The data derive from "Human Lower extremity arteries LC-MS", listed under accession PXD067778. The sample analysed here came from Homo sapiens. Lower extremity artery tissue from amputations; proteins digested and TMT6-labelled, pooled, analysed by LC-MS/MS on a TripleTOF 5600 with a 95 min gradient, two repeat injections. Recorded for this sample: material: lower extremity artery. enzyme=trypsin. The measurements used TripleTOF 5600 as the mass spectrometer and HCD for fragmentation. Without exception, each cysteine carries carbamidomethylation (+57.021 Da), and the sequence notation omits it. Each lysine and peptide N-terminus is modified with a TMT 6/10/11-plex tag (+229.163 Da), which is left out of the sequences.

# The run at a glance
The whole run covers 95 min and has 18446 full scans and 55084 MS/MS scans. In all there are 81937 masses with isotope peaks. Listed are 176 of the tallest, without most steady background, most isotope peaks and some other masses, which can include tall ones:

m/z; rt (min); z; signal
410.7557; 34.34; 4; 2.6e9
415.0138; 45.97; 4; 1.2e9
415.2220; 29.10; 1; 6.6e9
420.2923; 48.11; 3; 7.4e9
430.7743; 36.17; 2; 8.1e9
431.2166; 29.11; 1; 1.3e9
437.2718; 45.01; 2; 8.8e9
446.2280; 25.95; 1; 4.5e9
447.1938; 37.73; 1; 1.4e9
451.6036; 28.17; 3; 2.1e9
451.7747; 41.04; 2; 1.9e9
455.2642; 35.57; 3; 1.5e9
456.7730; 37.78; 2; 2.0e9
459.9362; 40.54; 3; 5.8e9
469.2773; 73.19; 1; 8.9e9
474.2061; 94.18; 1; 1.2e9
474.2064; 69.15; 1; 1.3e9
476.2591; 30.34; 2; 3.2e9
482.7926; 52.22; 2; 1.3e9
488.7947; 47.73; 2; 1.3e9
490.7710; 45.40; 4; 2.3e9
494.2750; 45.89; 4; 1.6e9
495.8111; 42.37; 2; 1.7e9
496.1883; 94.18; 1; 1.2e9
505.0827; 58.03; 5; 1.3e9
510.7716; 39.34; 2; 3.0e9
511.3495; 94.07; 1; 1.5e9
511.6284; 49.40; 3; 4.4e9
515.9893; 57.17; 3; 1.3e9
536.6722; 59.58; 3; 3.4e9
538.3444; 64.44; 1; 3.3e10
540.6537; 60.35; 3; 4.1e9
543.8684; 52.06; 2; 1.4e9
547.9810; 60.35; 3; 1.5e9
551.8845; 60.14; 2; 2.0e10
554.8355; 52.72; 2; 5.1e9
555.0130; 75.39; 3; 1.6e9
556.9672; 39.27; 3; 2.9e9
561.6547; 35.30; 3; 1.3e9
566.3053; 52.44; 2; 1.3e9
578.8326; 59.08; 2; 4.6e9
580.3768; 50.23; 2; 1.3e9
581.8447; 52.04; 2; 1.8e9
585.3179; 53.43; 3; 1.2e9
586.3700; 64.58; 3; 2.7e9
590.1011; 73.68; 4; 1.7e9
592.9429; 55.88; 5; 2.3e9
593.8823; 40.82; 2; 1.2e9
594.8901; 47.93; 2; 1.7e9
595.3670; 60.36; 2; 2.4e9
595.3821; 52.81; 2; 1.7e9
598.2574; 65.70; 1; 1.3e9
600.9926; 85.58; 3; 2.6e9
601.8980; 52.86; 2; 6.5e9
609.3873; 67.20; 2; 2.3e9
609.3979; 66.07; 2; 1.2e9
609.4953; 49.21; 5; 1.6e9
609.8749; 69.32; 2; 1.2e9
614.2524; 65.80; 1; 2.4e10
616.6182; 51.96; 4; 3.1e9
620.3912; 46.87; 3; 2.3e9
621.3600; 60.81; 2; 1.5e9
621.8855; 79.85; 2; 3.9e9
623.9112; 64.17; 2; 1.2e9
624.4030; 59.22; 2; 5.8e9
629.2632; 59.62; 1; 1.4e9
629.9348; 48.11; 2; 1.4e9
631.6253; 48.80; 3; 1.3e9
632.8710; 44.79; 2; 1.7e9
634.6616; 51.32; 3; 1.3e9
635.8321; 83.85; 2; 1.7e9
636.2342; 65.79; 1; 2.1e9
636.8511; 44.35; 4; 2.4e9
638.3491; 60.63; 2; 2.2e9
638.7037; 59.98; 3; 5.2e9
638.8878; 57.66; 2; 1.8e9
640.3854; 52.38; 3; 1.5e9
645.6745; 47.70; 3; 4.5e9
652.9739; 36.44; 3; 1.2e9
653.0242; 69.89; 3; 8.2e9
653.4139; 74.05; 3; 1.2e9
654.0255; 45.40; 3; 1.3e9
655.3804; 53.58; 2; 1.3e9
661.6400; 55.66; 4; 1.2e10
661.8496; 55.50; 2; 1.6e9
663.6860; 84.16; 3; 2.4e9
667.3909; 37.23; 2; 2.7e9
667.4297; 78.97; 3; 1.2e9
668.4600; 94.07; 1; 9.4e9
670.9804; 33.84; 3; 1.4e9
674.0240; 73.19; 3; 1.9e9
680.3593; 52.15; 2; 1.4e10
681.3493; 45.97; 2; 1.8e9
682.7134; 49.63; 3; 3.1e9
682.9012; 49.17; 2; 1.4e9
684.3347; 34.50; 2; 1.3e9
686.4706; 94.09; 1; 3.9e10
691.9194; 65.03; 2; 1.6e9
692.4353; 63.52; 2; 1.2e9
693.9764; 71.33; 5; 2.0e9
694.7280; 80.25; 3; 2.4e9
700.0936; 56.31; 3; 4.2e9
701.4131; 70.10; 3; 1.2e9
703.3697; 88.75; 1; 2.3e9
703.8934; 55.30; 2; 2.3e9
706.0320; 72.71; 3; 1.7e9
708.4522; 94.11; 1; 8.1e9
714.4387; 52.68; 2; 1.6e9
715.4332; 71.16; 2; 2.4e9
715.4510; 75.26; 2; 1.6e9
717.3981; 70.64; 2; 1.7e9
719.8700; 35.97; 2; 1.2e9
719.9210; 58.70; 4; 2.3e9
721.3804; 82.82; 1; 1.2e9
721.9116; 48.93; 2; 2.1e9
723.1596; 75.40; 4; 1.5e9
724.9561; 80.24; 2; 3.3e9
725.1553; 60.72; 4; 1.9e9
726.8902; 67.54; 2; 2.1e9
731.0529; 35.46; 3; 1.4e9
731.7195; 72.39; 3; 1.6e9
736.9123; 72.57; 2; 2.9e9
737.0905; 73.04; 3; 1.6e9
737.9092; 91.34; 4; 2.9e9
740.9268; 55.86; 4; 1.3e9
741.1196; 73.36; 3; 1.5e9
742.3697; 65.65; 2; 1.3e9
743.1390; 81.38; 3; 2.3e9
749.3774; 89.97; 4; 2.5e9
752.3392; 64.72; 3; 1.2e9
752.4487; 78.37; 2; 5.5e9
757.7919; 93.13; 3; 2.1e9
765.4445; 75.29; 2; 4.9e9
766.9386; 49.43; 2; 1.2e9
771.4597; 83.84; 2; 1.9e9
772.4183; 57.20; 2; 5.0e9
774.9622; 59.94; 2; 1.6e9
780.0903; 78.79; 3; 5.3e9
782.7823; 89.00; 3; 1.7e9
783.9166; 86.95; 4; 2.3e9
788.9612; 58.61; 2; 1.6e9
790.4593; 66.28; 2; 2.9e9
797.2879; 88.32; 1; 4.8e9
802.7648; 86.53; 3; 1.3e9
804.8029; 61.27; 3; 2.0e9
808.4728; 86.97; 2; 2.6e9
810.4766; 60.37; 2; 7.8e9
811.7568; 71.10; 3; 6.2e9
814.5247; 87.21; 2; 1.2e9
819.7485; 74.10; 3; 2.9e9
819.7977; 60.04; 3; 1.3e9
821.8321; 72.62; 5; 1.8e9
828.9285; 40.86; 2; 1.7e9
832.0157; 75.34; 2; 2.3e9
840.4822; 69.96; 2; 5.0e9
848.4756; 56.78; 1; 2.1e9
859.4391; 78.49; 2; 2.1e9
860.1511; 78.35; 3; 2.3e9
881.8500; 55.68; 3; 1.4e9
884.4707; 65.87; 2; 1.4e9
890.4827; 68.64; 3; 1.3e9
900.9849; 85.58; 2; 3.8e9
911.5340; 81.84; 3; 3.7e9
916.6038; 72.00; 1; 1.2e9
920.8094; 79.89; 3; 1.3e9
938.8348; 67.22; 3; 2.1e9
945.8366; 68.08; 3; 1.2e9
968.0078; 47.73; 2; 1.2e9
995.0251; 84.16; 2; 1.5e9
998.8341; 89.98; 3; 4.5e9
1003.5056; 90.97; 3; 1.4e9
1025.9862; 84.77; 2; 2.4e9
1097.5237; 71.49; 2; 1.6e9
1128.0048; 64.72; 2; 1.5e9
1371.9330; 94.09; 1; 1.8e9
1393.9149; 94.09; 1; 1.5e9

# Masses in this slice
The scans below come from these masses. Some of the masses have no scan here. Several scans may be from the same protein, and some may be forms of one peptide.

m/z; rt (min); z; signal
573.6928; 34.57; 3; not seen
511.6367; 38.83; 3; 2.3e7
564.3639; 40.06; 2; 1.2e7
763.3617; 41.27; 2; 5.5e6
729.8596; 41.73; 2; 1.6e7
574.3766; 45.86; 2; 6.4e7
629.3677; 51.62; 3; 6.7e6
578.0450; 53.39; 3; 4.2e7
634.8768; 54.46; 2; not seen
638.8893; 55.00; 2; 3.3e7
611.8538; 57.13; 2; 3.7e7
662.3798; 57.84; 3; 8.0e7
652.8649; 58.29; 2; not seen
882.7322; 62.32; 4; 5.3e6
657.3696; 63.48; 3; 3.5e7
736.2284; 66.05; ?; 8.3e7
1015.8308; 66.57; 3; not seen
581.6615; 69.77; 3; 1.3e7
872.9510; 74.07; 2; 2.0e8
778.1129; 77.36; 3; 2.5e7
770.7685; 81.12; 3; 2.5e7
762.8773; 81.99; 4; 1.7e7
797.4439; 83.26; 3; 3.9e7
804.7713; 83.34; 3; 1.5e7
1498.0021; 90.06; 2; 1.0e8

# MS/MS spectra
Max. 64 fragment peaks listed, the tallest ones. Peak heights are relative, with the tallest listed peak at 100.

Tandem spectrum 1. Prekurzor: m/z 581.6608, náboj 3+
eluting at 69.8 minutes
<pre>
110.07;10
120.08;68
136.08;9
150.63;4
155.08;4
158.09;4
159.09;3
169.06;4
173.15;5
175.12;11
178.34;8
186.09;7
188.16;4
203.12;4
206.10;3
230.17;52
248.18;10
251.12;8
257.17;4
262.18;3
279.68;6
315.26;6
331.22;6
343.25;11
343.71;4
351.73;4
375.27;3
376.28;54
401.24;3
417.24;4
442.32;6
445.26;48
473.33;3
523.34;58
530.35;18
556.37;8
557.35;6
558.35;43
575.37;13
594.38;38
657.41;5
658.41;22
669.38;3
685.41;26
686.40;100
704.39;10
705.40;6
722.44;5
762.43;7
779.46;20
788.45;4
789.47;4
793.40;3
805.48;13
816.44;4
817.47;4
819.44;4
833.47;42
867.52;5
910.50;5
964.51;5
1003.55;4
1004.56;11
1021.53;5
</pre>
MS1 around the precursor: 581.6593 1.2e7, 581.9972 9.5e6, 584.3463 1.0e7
Sequence: TNLQFMGQAFK
Confidence in the match: very high, 99%
Could also be: none
Source protein: Titin (TTN, Q8WZ42)
Peaks accounted for: y1 376.28, y2 523.34, y2²⁺ 262.18, y3 594.38, y4 722.44, y5 779.46, y6 910.50, b1 331.22, b2 445.26, b3 558.35, b4 686.40, b5 833.47, b6 964.51, b7 1021.53, y5-NH3 762.43, b4-NH3 669.38, b5-NH3 816.44, a3 530.35, a4 658.41, a5 805.48, int(GQ-CO) 158.09, int(GQ) 186.09, imm F 120.08, whole tag 230.17

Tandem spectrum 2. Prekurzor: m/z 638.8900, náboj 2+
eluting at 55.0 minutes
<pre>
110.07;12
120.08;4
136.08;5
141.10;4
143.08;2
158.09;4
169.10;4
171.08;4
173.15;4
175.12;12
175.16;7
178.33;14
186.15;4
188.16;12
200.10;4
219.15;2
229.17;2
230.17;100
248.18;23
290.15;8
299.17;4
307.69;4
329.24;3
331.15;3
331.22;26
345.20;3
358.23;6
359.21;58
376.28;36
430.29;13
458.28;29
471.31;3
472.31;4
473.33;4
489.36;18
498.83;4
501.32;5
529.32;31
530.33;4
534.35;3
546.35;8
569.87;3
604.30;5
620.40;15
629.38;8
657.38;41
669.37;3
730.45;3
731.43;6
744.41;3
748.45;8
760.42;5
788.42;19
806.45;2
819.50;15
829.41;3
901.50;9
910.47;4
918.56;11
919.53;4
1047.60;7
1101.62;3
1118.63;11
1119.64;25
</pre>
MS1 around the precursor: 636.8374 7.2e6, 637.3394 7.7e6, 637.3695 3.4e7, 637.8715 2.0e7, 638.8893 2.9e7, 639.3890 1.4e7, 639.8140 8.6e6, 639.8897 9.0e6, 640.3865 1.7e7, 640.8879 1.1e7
Sequence: EVAQMLK
Confidence in the match: very high, 99%
Could also be: none
Source protein: Tensin-1 (TNS1, Q9HBL0)
Peaks accounted for: y1 376.28, y2 489.36, y3 620.40, y4 748.45, y5 819.50, b1 359.21, b2 458.28, b3 529.32, b4 657.38, b5 788.42, b6 901.50, y4-H2O 730.45, y4-NH3 731.43, a1 331.22, a2 430.29, a3 501.32, a4 629.38, a5 760.42, int(AQ) 200.10, int(VAQ) 299.17, whole tag 230.17

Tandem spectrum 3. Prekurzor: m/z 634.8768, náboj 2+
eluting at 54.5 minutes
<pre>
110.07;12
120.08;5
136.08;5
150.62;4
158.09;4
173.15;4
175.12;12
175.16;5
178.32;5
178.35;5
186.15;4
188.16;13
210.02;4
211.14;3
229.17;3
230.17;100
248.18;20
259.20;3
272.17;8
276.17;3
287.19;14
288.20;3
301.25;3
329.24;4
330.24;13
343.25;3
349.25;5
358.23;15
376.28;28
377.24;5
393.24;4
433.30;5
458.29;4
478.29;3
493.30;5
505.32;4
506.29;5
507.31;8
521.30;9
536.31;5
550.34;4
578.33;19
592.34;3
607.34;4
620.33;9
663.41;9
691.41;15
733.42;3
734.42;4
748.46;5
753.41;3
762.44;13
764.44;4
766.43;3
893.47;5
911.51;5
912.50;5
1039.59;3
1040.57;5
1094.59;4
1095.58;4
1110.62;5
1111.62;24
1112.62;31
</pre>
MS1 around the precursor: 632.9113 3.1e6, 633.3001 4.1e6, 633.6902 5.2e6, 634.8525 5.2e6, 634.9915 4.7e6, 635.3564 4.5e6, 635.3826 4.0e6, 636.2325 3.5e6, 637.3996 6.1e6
Sequence: GAYGLAMK
Confidence in the match: very high, 99%
Could also be: none
Source protein: Tensin-1 (TNS1, Q9HBL0) (or a close relative)
Peaks accounted for: y1 376.28, y2 507.31, y5 748.46, y6 911.51, b1 287.19, b2 358.23, b3 521.30, b5 691.41, b6 762.44, b7 893.47, a1 259.20, a2 330.24, a3 493.30, a5 663.41, imm Y 136.08, whole tag 230.17

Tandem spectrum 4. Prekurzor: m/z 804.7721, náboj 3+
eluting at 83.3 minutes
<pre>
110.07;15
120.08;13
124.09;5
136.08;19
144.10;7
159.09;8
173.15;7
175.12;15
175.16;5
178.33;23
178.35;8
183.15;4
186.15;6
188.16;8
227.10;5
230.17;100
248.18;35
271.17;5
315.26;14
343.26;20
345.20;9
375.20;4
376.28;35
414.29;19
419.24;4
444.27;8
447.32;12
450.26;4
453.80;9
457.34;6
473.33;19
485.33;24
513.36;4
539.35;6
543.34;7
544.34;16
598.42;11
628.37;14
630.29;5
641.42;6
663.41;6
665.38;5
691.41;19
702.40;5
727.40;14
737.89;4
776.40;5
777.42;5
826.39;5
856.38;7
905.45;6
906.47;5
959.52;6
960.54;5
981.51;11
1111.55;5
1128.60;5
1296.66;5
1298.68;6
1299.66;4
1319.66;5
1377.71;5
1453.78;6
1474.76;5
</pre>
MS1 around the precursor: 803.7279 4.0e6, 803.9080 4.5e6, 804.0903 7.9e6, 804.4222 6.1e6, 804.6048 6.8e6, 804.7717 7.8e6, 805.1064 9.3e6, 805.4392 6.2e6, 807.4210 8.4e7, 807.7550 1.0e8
Sequence: LAALPENPPAIDWAYYK + a sodium ion in place of a proton (+21.982 Da) (site open)
Confidence in the match: high, 90%
Could also be: none
Source protein: ATP synthase peripheral stalk subunit d, mitochondrial (ATP5PD, O75947)
Peaks accounted for: y1 376.28, y2 539.35, y5 959.52, y9 1377.71, y10 1474.76, y10²⁺ 737.89, b1 343.26, b2 414.29, b3 485.33, b4 598.42, b12 1453.78, a1 315.26, a3 457.34, imm Y 136.08, imm W 159.09, whole tag 230.17

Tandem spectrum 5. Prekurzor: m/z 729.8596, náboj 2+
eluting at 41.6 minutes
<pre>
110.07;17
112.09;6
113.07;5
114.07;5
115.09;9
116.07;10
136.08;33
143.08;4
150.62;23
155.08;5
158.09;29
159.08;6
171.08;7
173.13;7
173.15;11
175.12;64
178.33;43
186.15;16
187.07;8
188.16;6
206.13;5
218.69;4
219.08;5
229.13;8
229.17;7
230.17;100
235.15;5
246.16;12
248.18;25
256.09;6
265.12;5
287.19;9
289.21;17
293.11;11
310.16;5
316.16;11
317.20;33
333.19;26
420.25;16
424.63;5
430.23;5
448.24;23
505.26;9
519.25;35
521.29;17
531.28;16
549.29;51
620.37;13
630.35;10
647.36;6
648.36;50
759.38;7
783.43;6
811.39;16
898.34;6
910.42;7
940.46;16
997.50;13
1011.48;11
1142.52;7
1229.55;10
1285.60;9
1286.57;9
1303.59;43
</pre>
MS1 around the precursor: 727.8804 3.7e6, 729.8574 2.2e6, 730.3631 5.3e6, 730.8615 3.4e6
Sequence: SMTVYEGESAR
Confidence in the match: very high, 99%
Could also be: none
Source protein: Titin (TTN, Q8WZ42)
Peaks accounted for: y1 175.12, y2 246.16, y3 333.19, y5 519.25, y9 1011.48, y10 1142.52, b1 317.20, b2 448.24, b3 549.29, b4 648.36, b6 940.46, y1-NH3 158.09, y2-NH3 229.13, y3-NH3 316.16, b2-H2O 430.23, b3-H2O 531.28, b4-H2O 630.35, a1 289.21, a2 420.25, a3 521.29, a4 620.37, int(SA) 159.08, int(EG) 187.07, int(YE-CO) 265.12, int(YE) 293.11, imm R-NH3 112.09, imm Y 136.08, whole tag 230.17

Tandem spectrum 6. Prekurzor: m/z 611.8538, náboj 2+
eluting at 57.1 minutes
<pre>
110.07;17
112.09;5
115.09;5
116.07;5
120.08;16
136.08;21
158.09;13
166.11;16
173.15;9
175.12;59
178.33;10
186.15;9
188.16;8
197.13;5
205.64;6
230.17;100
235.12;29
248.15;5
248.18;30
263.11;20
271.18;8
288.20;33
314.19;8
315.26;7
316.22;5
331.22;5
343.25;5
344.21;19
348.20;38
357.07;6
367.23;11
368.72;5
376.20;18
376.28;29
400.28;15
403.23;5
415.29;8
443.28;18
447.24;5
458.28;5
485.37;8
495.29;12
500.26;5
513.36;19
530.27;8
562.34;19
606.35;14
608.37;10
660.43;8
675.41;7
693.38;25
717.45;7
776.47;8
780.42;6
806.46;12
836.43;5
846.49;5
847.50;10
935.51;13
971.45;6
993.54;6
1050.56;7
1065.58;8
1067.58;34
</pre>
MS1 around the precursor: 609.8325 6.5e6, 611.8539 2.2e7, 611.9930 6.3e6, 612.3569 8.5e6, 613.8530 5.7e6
Sequence: NVYSLEIR
Confidence in the match: very high, 99%
Could also be: none
Source protein: Titin (TTN, Q8WZ42)
Peaks accounted for: y1 175.12, y2 288.20, y6 780.42, b1 344.21, b2 443.28, b3 606.35, b4 693.38, b5 806.46, b6 935.51, y1-NH3 158.09, y2-NH3 271.18, a1 316.22, a2 415.29, imm R-NH3 112.09, imm Y 136.08, whole tag 230.17

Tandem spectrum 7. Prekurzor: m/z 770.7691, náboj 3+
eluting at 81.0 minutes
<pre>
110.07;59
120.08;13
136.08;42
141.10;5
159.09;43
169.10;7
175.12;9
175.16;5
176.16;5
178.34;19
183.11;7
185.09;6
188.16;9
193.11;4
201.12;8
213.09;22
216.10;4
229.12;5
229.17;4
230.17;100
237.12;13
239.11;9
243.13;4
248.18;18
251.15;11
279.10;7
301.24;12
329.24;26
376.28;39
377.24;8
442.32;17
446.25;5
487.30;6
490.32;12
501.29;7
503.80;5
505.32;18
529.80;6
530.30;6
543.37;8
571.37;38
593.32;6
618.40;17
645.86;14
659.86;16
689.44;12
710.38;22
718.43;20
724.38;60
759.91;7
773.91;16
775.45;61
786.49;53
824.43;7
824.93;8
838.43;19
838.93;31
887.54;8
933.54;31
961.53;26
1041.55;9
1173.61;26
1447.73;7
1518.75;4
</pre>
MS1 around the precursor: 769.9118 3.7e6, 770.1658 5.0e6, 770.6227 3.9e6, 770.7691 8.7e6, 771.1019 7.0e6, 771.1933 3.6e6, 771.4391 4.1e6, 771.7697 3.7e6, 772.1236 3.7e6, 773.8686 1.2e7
Sequence: VLEFGWPDLHTPALEK
Confidence in the match: very high, 99%
Could also be: none
Source protein: Tensin-1 (TNS1, Q9HBL0)
Peaks accounted for: y1 376.28, y2 505.32, y3 618.40, y4 689.44, y5 786.49, y6 887.54, b1 329.24, b2 442.32, b3 571.37, b4 718.43, b5 775.45, b6 961.53, b8 1173.61, y7-H2O²⁺ 503.80, y11-NH3²⁺ 759.91, a1 301.24, a3 543.37, a6 933.54, int(PA-CO) 141.10, int(PA) 169.10, int(PD-CO) 185.09, int(DL-CO) 201.12, int(PD) 213.09, int(DL) 229.12, int(HT) 239.11, int(LE) 243.13, int(LH) 251.15, imm H 110.07, imm F 120.08, imm W 159.09, whole tag 230.17

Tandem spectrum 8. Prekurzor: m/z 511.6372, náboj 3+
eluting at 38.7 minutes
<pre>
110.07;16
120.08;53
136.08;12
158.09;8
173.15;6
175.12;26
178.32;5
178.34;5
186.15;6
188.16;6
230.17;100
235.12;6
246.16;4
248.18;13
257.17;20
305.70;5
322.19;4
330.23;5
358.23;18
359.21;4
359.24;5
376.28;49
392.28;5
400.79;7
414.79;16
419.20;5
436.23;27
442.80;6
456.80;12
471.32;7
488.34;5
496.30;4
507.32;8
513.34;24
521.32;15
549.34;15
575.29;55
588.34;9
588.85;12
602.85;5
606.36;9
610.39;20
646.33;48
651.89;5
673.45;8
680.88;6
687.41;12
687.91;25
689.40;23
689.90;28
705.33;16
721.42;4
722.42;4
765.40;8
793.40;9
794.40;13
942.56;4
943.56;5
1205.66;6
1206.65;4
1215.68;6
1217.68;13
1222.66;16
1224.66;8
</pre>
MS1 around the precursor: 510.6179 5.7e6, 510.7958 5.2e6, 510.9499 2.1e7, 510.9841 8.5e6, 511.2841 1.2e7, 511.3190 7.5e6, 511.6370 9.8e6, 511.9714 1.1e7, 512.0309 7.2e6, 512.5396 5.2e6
Sequence: QLKPGDNFR
Confidence in the match: very high, 99%
Could also be: none
Source protein: Titin (TTN, Q8WZ42)
Peaks accounted for: y1 175.12, y2 322.19, y3 436.23, y6 705.33, y8²⁺ 588.34, b1 358.23, b2 471.32, b3²⁺ 414.79, b6²⁺ 549.34, b7²⁺ 606.36, y1-NH3 158.09, y3-NH3 419.20, a1 330.23, imm F 120.08, whole tag 230.17
Likely interfering peptide: ETDAFQPHK/3 at m/z 510.95, with y1 376.28, y2 513.34, b3 575.29, y3 610.39, b4 646.33, b5 793.40

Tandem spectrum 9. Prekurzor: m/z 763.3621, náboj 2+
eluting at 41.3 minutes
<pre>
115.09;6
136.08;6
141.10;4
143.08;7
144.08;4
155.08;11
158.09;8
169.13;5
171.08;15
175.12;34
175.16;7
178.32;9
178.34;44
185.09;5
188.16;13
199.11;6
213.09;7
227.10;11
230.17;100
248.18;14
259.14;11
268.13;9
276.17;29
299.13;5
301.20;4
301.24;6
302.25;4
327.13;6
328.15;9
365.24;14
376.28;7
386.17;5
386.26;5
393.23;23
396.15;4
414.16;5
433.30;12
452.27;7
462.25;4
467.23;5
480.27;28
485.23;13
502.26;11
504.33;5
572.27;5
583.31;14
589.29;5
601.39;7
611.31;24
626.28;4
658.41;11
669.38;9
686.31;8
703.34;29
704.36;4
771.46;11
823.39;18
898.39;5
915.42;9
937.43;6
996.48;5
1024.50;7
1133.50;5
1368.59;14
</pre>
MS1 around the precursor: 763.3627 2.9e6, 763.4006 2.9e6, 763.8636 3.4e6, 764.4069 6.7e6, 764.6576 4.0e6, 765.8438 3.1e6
Sequence: YSMPDNSPETR
Confidence in the match: very high, 99%
Could also be: none
Source protein: Tensin-1 (TNS1, Q9HBL0)
Peaks accounted for: y1 175.12, y2 276.17, y4 502.26, y5 589.29, y6 703.34, y8 915.42, y10 1133.50, b1 393.23, b2 480.27, b3 611.31, b5 823.39, b6 937.43, y1-NH3 158.09, y2-NH3 259.14, y4-NH3 485.23, y5-NH3 572.27, y6-NH3 686.31, y8-NH3 898.39, b2-H2O 462.25, a1 365.24, a2 452.27, a3 583.31, int(SP) 185.09, int(PE-CO) 199.11, int(PD) 213.09, int(PE) 227.10, int(NSP) 299.13, int(PDN) 327.13, int(PET) 328.15, int(PDNS) 414.16, imm Y 136.08, whole tag 230.17

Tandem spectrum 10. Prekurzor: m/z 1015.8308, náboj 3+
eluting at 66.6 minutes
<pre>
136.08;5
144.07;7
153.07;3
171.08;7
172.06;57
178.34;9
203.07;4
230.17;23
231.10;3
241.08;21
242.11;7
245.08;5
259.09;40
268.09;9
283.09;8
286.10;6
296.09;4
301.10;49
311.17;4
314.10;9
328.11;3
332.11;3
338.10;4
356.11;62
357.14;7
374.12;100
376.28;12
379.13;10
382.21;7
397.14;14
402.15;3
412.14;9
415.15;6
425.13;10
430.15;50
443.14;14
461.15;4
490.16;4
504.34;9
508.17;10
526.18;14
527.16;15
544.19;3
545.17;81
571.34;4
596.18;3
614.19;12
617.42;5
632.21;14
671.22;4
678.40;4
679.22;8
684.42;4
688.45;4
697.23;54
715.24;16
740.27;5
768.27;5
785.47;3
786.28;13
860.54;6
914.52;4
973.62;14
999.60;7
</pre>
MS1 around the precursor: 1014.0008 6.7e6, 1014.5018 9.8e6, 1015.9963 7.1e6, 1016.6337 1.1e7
Sequence: INNLTESDQGEYVCEISGEGGTSK
Confidence in the match: high, 90%
Could also be: none
Source protein: Titin (TTN, Q8WZ42)
Peaks accounted for: y1 376.28, y5 678.40, b3 571.34, b4 684.42, b5 785.47, b6 914.52, imm Y 136.08, whole tag 230.17

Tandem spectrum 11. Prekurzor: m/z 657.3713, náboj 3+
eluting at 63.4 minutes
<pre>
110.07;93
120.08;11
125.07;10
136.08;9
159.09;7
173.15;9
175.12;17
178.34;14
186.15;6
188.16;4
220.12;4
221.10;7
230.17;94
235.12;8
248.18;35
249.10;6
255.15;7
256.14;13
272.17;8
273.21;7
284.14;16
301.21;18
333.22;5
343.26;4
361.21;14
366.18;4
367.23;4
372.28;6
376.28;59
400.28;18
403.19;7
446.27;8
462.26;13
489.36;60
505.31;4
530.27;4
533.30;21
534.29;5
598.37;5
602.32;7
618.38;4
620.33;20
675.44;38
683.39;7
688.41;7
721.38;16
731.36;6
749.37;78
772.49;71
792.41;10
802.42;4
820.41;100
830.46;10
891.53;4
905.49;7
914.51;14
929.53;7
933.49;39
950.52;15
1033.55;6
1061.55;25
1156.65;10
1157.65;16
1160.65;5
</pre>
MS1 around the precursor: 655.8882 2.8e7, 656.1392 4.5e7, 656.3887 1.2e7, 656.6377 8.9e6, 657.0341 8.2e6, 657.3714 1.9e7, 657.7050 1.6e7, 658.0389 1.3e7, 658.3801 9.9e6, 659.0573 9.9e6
Sequence: MTASEALQHPWLK
Confidence in the match: very high, 99%
Could also be: none
Source protein: Titin (TTN, Q8WZ42)
Peaks accounted for: y1 376.28, y2 489.36, y3 675.44, y4 772.49, b1 361.21, b2 462.26, b3 533.30, b4 620.33, b5 749.37, b6 820.41, b7 933.49, b8 1061.55, b4-H2O 602.32, b5-H2O 731.36, a1 333.22, a3 505.31, a5 721.38, a6 792.41, a7 905.49, a8 1033.55, int(HP) 235.12, int(PW-CO) 256.14, int(PW) 284.14, imm H 110.07, imm W 159.09, whole tag 230.17

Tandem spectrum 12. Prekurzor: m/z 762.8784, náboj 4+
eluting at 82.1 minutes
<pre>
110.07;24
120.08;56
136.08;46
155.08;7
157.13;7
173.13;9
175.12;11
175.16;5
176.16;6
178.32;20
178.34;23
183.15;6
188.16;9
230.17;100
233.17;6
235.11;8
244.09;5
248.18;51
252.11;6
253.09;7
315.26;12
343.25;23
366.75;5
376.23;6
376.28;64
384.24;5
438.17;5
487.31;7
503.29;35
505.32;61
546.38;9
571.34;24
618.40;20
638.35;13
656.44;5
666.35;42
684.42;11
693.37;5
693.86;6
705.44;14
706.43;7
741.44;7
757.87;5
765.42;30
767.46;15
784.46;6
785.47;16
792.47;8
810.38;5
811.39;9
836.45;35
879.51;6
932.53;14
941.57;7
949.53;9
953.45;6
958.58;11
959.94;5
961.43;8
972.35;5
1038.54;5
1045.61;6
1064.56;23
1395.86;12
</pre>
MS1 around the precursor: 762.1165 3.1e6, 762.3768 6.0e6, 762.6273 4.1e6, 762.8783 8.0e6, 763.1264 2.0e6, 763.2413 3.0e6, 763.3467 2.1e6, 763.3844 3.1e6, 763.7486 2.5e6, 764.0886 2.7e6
Sequence: INNLTESDQGEYVCEISGEGGTSK isolated at M+3
Confidence in the match: high, 85%
Could also be: something unlisted (very low, 15%)
Source protein: Titin (TTN, Q8WZ42)
Peaks accounted for: y1 376.28, b1 343.25, b3 571.34, b4 684.42, b5 785.47, b5-H2O 767.46, a1 315.26, precursor-NH3⁴⁺ 757.87, int(GEG) 244.09, imm Y 136.08, whole tag 230.17

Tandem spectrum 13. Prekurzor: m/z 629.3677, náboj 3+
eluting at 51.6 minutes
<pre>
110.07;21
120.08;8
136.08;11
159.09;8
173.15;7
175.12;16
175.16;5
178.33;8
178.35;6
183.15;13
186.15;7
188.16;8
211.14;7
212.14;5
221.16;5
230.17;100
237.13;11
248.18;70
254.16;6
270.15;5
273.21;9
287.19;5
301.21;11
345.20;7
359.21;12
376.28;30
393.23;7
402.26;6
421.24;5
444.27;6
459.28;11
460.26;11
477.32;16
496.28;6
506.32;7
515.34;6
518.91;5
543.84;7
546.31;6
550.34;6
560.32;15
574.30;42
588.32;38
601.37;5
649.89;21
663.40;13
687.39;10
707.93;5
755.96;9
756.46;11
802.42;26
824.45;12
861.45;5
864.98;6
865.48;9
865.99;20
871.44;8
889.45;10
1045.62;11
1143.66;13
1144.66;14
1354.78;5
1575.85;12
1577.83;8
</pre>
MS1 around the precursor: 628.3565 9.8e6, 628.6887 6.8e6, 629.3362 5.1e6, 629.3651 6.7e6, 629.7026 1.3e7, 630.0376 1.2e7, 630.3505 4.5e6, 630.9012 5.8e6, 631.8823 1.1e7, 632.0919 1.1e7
Sequence: ATGEPRPTAIWTK
Confidence in the match: very high, 99%
Could also be: none
Source protein: Titin (TTN, Q8WZ42)
Peaks accounted for: y1 376.28, y2 477.32, y3 663.40, y7 1045.62, y8²⁺ 601.37, y9²⁺ 649.89, b1 301.21, b2 402.26, b3 459.28, b4 588.32, b6²⁺ 421.24, b6-NH3 824.45, a1 273.21, a4 560.32, int(PTA) 270.15, imm W 159.09, whole tag 230.17

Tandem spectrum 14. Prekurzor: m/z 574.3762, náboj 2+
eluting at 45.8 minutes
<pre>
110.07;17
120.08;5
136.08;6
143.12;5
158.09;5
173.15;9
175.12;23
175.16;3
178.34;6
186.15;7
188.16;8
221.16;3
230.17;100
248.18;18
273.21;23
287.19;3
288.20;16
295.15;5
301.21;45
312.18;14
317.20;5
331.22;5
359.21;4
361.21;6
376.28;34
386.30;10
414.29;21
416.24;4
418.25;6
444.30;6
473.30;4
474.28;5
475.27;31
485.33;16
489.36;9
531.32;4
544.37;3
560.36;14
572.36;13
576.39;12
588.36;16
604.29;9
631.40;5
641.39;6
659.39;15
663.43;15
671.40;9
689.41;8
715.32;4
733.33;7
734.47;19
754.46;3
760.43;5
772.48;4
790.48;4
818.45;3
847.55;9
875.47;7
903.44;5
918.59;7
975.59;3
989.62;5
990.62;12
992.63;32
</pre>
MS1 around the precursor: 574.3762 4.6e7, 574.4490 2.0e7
Sequence: AIASSLK
Confidence in the match: very high, 99%
Could also be: none
Source protein: ATP synthase peripheral stalk subunit d, mitochondrial (ATP5PD, O75947)
Peaks accounted for: y1 376.28, y2 489.36, y3 576.39, y4 663.43, y5 734.47, y6 847.55, b1 301.21, b2 414.29, b3 485.33, b4 572.36, b5 659.39, b6 772.48, b5-H2O 641.39, b6-H2O 754.46, a1 273.21, a2 386.30, a4 544.37, whole tag 230.17
Likely interfering peptide: STGLTEGLEYEHR/3 at m/z 574.30, with y1 175.12, y2 312.18, b2 418.25, b3 475.27, b4 588.36, y4 604.29, b5 689.41, y5 733.33, b6 818.45, b7 875.47, y7 903.44

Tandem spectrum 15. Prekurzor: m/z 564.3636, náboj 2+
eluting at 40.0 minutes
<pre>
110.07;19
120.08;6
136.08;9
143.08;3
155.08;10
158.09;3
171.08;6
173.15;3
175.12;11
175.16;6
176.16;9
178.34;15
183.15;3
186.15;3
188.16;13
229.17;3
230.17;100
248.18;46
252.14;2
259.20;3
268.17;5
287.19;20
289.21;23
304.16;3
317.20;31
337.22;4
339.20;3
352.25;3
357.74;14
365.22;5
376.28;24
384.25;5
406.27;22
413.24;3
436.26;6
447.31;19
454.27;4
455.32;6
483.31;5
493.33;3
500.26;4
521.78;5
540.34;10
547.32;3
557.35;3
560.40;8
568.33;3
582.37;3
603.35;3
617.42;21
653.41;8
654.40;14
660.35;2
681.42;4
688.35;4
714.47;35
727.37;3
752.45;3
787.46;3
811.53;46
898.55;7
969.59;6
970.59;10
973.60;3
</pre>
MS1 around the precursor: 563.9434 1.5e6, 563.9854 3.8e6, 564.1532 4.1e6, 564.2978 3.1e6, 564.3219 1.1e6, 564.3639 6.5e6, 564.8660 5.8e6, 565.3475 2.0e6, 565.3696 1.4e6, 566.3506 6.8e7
Sequence: SPPGLAK
Confidence in the match: very high, 99%
Could also be: none
Source protein: Tensin-1 (TNS1, Q9HBL0)
Peaks accounted for: y1 376.28, y2 447.31, y3 560.40, y4 617.42, y5 714.47, y5²⁺ 357.74, y6 811.53, y6²⁺ 406.27, b1 317.20, b4 568.33, b5 681.42, a1 289.21, a3 483.31, a4 540.34, int(PPG) 252.14, int(PGL) 268.17, int(PGLA) 339.20, int(PPGL) 365.22, int(PPGLA) 436.26, whole tag 230.17

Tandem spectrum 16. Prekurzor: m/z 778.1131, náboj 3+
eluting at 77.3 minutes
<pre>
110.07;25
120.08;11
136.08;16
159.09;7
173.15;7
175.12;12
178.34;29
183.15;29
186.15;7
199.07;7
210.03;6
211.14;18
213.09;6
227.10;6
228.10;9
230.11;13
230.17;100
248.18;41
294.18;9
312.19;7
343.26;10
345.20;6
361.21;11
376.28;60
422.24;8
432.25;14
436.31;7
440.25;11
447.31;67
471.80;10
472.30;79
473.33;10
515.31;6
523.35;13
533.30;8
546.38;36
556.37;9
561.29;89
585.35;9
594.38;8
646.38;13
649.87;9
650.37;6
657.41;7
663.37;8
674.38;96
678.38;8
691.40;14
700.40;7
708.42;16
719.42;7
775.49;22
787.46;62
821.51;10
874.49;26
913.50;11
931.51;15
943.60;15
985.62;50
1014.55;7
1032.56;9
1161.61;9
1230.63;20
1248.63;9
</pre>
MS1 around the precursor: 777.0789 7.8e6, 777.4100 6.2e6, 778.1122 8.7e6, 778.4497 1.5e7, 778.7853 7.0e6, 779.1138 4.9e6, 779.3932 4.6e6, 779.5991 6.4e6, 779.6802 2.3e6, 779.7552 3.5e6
Sequence: MAEILSGTESVPLTQVAK
Confidence in the match: very high, 99%
Could also be: none
Source protein: Titin (TTN, Q8WZ42)
Peaks accounted for: y1 376.28, y2 447.31, y3 546.38, y5 775.49, y7 985.62, b1 361.21, b2 432.25, b3 561.29, b4 674.38, b5 787.46, b6 874.49, b7 931.51, b8 1032.56, b9 1161.61, b10 1248.63, y4-NH3 657.41, b7-H2O 913.50, b8-H2O 1014.55, b10-H2O 1230.63, a3 533.30, a4 646.38, int(PL-CO) 183.15, int(PL) 211.14, int(TQ) 230.11, int(PLT-H2O) 294.18, int(PLT) 312.19, int(PLTQ) 440.25, whole tag 230.17

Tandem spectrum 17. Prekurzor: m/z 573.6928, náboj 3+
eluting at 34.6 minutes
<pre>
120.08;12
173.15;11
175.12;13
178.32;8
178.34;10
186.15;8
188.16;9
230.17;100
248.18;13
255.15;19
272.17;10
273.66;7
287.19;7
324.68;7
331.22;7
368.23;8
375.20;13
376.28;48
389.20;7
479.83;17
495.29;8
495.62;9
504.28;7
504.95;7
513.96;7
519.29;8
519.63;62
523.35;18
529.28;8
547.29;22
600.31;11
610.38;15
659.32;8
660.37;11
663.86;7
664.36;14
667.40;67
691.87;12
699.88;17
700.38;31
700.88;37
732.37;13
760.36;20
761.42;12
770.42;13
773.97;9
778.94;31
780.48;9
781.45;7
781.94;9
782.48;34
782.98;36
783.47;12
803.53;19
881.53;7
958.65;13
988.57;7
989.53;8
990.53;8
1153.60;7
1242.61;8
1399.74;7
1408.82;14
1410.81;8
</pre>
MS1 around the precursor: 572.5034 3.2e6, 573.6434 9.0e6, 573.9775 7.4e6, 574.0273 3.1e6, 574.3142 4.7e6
Sequence: TSEITPQKK
Confidence in the match: high, 90%
Could also be: none
Source protein: Titin (TTN, Q8WZ42)
Peaks accounted for: y1 376.28, y4 958.65, y4²⁺ 479.83, b1 331.22, b3 547.29, b4 660.37, b3-H2O 529.28, a3 519.29, whole tag 230.17

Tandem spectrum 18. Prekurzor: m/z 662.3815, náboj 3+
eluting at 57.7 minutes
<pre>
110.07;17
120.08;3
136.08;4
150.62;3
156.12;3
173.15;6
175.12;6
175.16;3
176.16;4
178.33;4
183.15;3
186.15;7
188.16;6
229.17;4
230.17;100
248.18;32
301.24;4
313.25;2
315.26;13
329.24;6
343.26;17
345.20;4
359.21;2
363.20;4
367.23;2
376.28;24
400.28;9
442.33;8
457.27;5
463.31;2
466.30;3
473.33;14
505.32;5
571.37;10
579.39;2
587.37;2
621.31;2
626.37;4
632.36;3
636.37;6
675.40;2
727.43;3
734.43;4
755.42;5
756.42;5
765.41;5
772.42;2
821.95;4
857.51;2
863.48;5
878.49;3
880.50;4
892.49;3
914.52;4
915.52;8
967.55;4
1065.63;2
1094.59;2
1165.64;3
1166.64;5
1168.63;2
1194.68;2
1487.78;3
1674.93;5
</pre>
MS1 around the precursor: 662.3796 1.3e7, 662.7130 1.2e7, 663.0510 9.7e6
Sequence: IVEYEKEMEK
Confidence in the match: very high, 99%
Could also be: none
Source protein: ATP synthase peripheral stalk subunit d, mitochondrial (ATP5PD, O75947)
Peaks accounted for: y1 376.28, y2 505.32, y3 636.37, y4 765.41, y8²⁺ 772.42, y9²⁺ 821.95, b1 343.26, b2 442.33, b3 571.37, b4 734.43, b5 863.48, b7²⁺ 675.40, a1 315.26, imm Y 136.08, whole tag 230.17

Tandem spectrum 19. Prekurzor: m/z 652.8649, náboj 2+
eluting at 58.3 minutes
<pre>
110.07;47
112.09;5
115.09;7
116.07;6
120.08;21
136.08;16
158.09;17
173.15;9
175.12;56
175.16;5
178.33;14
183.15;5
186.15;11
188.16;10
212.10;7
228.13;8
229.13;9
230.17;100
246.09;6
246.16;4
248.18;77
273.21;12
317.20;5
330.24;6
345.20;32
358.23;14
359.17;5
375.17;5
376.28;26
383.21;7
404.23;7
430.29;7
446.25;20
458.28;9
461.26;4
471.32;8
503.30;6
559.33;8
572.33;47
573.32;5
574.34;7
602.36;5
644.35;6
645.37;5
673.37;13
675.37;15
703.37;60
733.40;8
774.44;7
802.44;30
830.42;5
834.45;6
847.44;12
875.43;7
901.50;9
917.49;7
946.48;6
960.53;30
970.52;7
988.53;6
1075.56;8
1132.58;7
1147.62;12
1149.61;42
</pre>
Sequence: DLNMVVSAAR
Confidence in the match: very high, 99%
Could also be: none
Source protein: Titin (TTN, Q8WZ42)
Peaks accounted for: y1 175.12, y2 246.16, y3 317.20, y4 404.23, y5 503.30, y6 602.36, y7 733.40, y8 847.44, y9 960.53, b1 345.20, b2 458.28, b3 572.33, b4 703.37, b5 802.44, b6 901.50, b7 988.53, y1-NH3 158.09, y2-NH3 229.13, y8-NH3 830.42, b7-H2O 970.52, a2 430.29, a4 675.37, a5 774.44, precursor-NH3²⁺ 644.35, int(LNM) 359.17, imm R-NH3 112.09, whole tag 230.17

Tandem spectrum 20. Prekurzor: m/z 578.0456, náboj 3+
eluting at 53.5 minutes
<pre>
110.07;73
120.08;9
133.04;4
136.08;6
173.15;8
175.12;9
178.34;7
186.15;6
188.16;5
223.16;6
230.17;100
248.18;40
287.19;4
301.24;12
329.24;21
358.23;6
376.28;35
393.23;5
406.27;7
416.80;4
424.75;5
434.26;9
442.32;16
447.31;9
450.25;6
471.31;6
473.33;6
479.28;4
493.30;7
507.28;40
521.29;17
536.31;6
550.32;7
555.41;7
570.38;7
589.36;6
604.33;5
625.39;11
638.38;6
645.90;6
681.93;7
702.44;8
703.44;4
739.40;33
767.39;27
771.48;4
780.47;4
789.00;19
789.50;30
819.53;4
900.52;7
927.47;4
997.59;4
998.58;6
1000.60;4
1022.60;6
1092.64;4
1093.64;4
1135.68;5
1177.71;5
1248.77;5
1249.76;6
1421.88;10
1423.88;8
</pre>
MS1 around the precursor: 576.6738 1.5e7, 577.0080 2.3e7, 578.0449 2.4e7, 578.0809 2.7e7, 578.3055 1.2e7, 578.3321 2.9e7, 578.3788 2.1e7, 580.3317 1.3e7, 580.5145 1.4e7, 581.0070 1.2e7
Sequence: VLISEEVKK
Confidence in the match: very high, 99%
Could also be: none
Source protein: Titin (TTN, Q8WZ42)
Peaks accounted for: y1 376.28, y3²⁺ 416.80, y6 1177.71, y6²⁺ 589.36, y7²⁺ 645.90, y8²⁺ 702.44, b1 329.24, b2 442.32, b3 555.41, b5 771.48, b6 900.52, a1 301.24, whole tag 230.17

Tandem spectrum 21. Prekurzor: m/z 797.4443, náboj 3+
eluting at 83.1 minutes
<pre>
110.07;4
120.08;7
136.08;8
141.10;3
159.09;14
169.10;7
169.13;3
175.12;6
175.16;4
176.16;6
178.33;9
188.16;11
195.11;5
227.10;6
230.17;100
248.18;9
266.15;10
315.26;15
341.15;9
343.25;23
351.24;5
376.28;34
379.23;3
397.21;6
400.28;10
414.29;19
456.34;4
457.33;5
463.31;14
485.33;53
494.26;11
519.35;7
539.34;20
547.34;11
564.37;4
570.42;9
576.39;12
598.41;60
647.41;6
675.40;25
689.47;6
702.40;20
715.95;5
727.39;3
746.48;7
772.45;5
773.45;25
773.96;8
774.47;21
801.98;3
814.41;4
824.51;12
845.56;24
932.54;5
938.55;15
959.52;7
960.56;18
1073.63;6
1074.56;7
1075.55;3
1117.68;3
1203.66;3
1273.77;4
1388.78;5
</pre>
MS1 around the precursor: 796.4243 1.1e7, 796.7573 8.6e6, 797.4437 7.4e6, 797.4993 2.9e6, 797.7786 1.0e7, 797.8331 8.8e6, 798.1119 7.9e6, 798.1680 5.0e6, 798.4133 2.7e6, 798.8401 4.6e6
Compared with scan 4, the neutral mass is about 21.98 Da lighter. The peaks in common include scan 4's b1, b2, b3, b4, y1, y2 and y5.
Sequence: LAALPENPPAIDWAYYK
Confidence in the match: very high, 99%
Could also be: none
Source protein: ATP synthase peripheral stalk subunit d, mitochondrial (ATP5PD, O75947)
Peaks accounted for: y1 376.28, y2 539.34, y3 702.40, y5 959.52, b1 343.25, b2 414.29, b3 485.33, b4 598.41, b6 824.51, b7 938.55, a1 315.26, a3 457.33, a4 570.42, int(PA-CO) 141.10, int(PA) 169.10, int(PP) 195.11, int(PE) 227.10, int(PPA) 266.15, int(PEN) 341.15, int(PPAI) 379.23, int(PAID) 397.21, int(PPAID) 494.26, imm Y 136.08, imm W 159.09, whole tag 230.17

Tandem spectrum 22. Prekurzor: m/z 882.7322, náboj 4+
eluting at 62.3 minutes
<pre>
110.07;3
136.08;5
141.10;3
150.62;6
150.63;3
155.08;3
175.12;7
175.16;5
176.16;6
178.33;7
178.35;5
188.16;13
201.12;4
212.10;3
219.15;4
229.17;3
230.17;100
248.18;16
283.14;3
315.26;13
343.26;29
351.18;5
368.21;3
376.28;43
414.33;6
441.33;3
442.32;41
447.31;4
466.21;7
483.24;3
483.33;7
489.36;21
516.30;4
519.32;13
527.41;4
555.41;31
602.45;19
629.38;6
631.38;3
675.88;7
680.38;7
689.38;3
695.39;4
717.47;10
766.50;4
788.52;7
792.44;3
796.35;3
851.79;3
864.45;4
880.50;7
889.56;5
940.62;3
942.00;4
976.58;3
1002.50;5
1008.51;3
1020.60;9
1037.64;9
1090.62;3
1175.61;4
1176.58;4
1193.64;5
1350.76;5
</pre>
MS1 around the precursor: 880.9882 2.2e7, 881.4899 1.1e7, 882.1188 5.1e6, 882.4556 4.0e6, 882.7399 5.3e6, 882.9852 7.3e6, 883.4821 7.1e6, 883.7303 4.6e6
Sequence: LVIPNRDPTDESKDSSGPANSTADLLK
Confidence in the match: very high, 99%
Could also be: none
Source protein: Tensin-1 (TNS1, Q9HBL0)
Peaks accounted for: y1 376.28, y2 489.36, y3 602.45, y4 717.47, y5 788.52, y6 889.56, y7 976.58, b1 343.26, b2 442.32, b3 555.41, b5 766.50, b7 1037.64, b7²⁺ 519.32, b10 1350.76, b10²⁺ 675.88, b14³⁺ 680.38, b7-NH3 1020.60, a1 315.26, a2 414.33, a3 527.41, int(GP) 155.08, int(PN) 212.10, int(PAN) 283.14, int(PNR) 368.21, int(PNRD) 483.24, whole tag 230.17

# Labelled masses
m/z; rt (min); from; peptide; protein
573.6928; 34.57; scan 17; TSEITPQKK; TTN
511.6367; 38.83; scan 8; QLKPGDNFR; TTN
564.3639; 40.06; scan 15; SPPGLAK; TNS1
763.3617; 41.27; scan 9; YSMPDNSPETR; TNS1
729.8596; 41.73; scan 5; SMTVYEGESAR; TTN
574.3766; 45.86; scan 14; AIASSLK; ATP5PD
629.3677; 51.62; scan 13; ATGEPRPTAIWTK; TTN
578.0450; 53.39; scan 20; VLISEEVKK; TTN
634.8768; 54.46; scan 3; GAYGLAMK; TNS1 (or a close relative)
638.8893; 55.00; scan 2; EVAQMLK; TNS1
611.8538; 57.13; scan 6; NVYSLEIR; TTN
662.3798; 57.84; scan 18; IVEYEKEMEK; ATP5PD
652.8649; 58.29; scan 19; DLNMVVSAAR; TTN
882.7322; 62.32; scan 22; LVIPNRDPTDESKDSSGPANSTADLLK; TNS1
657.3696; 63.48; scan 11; MTASEALQHPWLK; TTN
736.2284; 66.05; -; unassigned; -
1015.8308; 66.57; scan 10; INNLTESDQGEYVCEISGEGGTSK; TTN
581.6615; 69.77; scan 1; TNLQFMGQAFK; TTN
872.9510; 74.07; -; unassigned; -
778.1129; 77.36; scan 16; MAEILSGTESVPLTQVAK; TTN
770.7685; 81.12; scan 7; VLEFGWPDLHTPALEK; TNS1
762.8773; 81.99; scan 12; INNLTESDQGEYVCEISGEGGTSK isolated at M+3; TTN
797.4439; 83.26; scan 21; LAALPENPPAIDWAYYK; ATP5PD
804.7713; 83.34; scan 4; LAALPENPPAIDWAYYK plus a sodium ion in place of a proton (+21.982 Da), site not determined; ATP5PD
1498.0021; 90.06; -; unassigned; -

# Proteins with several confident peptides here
- Scans 1, 5, 6, 8, 10, 11, 12, 13, 16, 17, 19 and 20: 11 peptides of Titin (TTN, Q8WZ42). These scans cover residues 32324-32332, 32421-32433, 32460-32469, 32842-32859, 33496-33506, 33705-33739, 33802-33814, 33884-33892, 33929-33937 and 34114-34121 of its 34350 residues.
- Scans 2, 3, 7, 9, 15 and 22: 6 peptides of Tensin-1 (TNS1, Q9HBL0). These scans cover residues 167-173, 199-214, 1096-1102, 1544-1554, 1599-1606 and 1672-1698 of its 1839 residues. 1 of the peptides could also come from a close relative.
- Scans 4, 14, 18 and 21: 3 peptides of ATP synthase peripheral stalk subunit d, mitochondrial (ATP5PD, O75947). These scans cover residues 26-32, 42-58 and 112-121 of its 161 residues.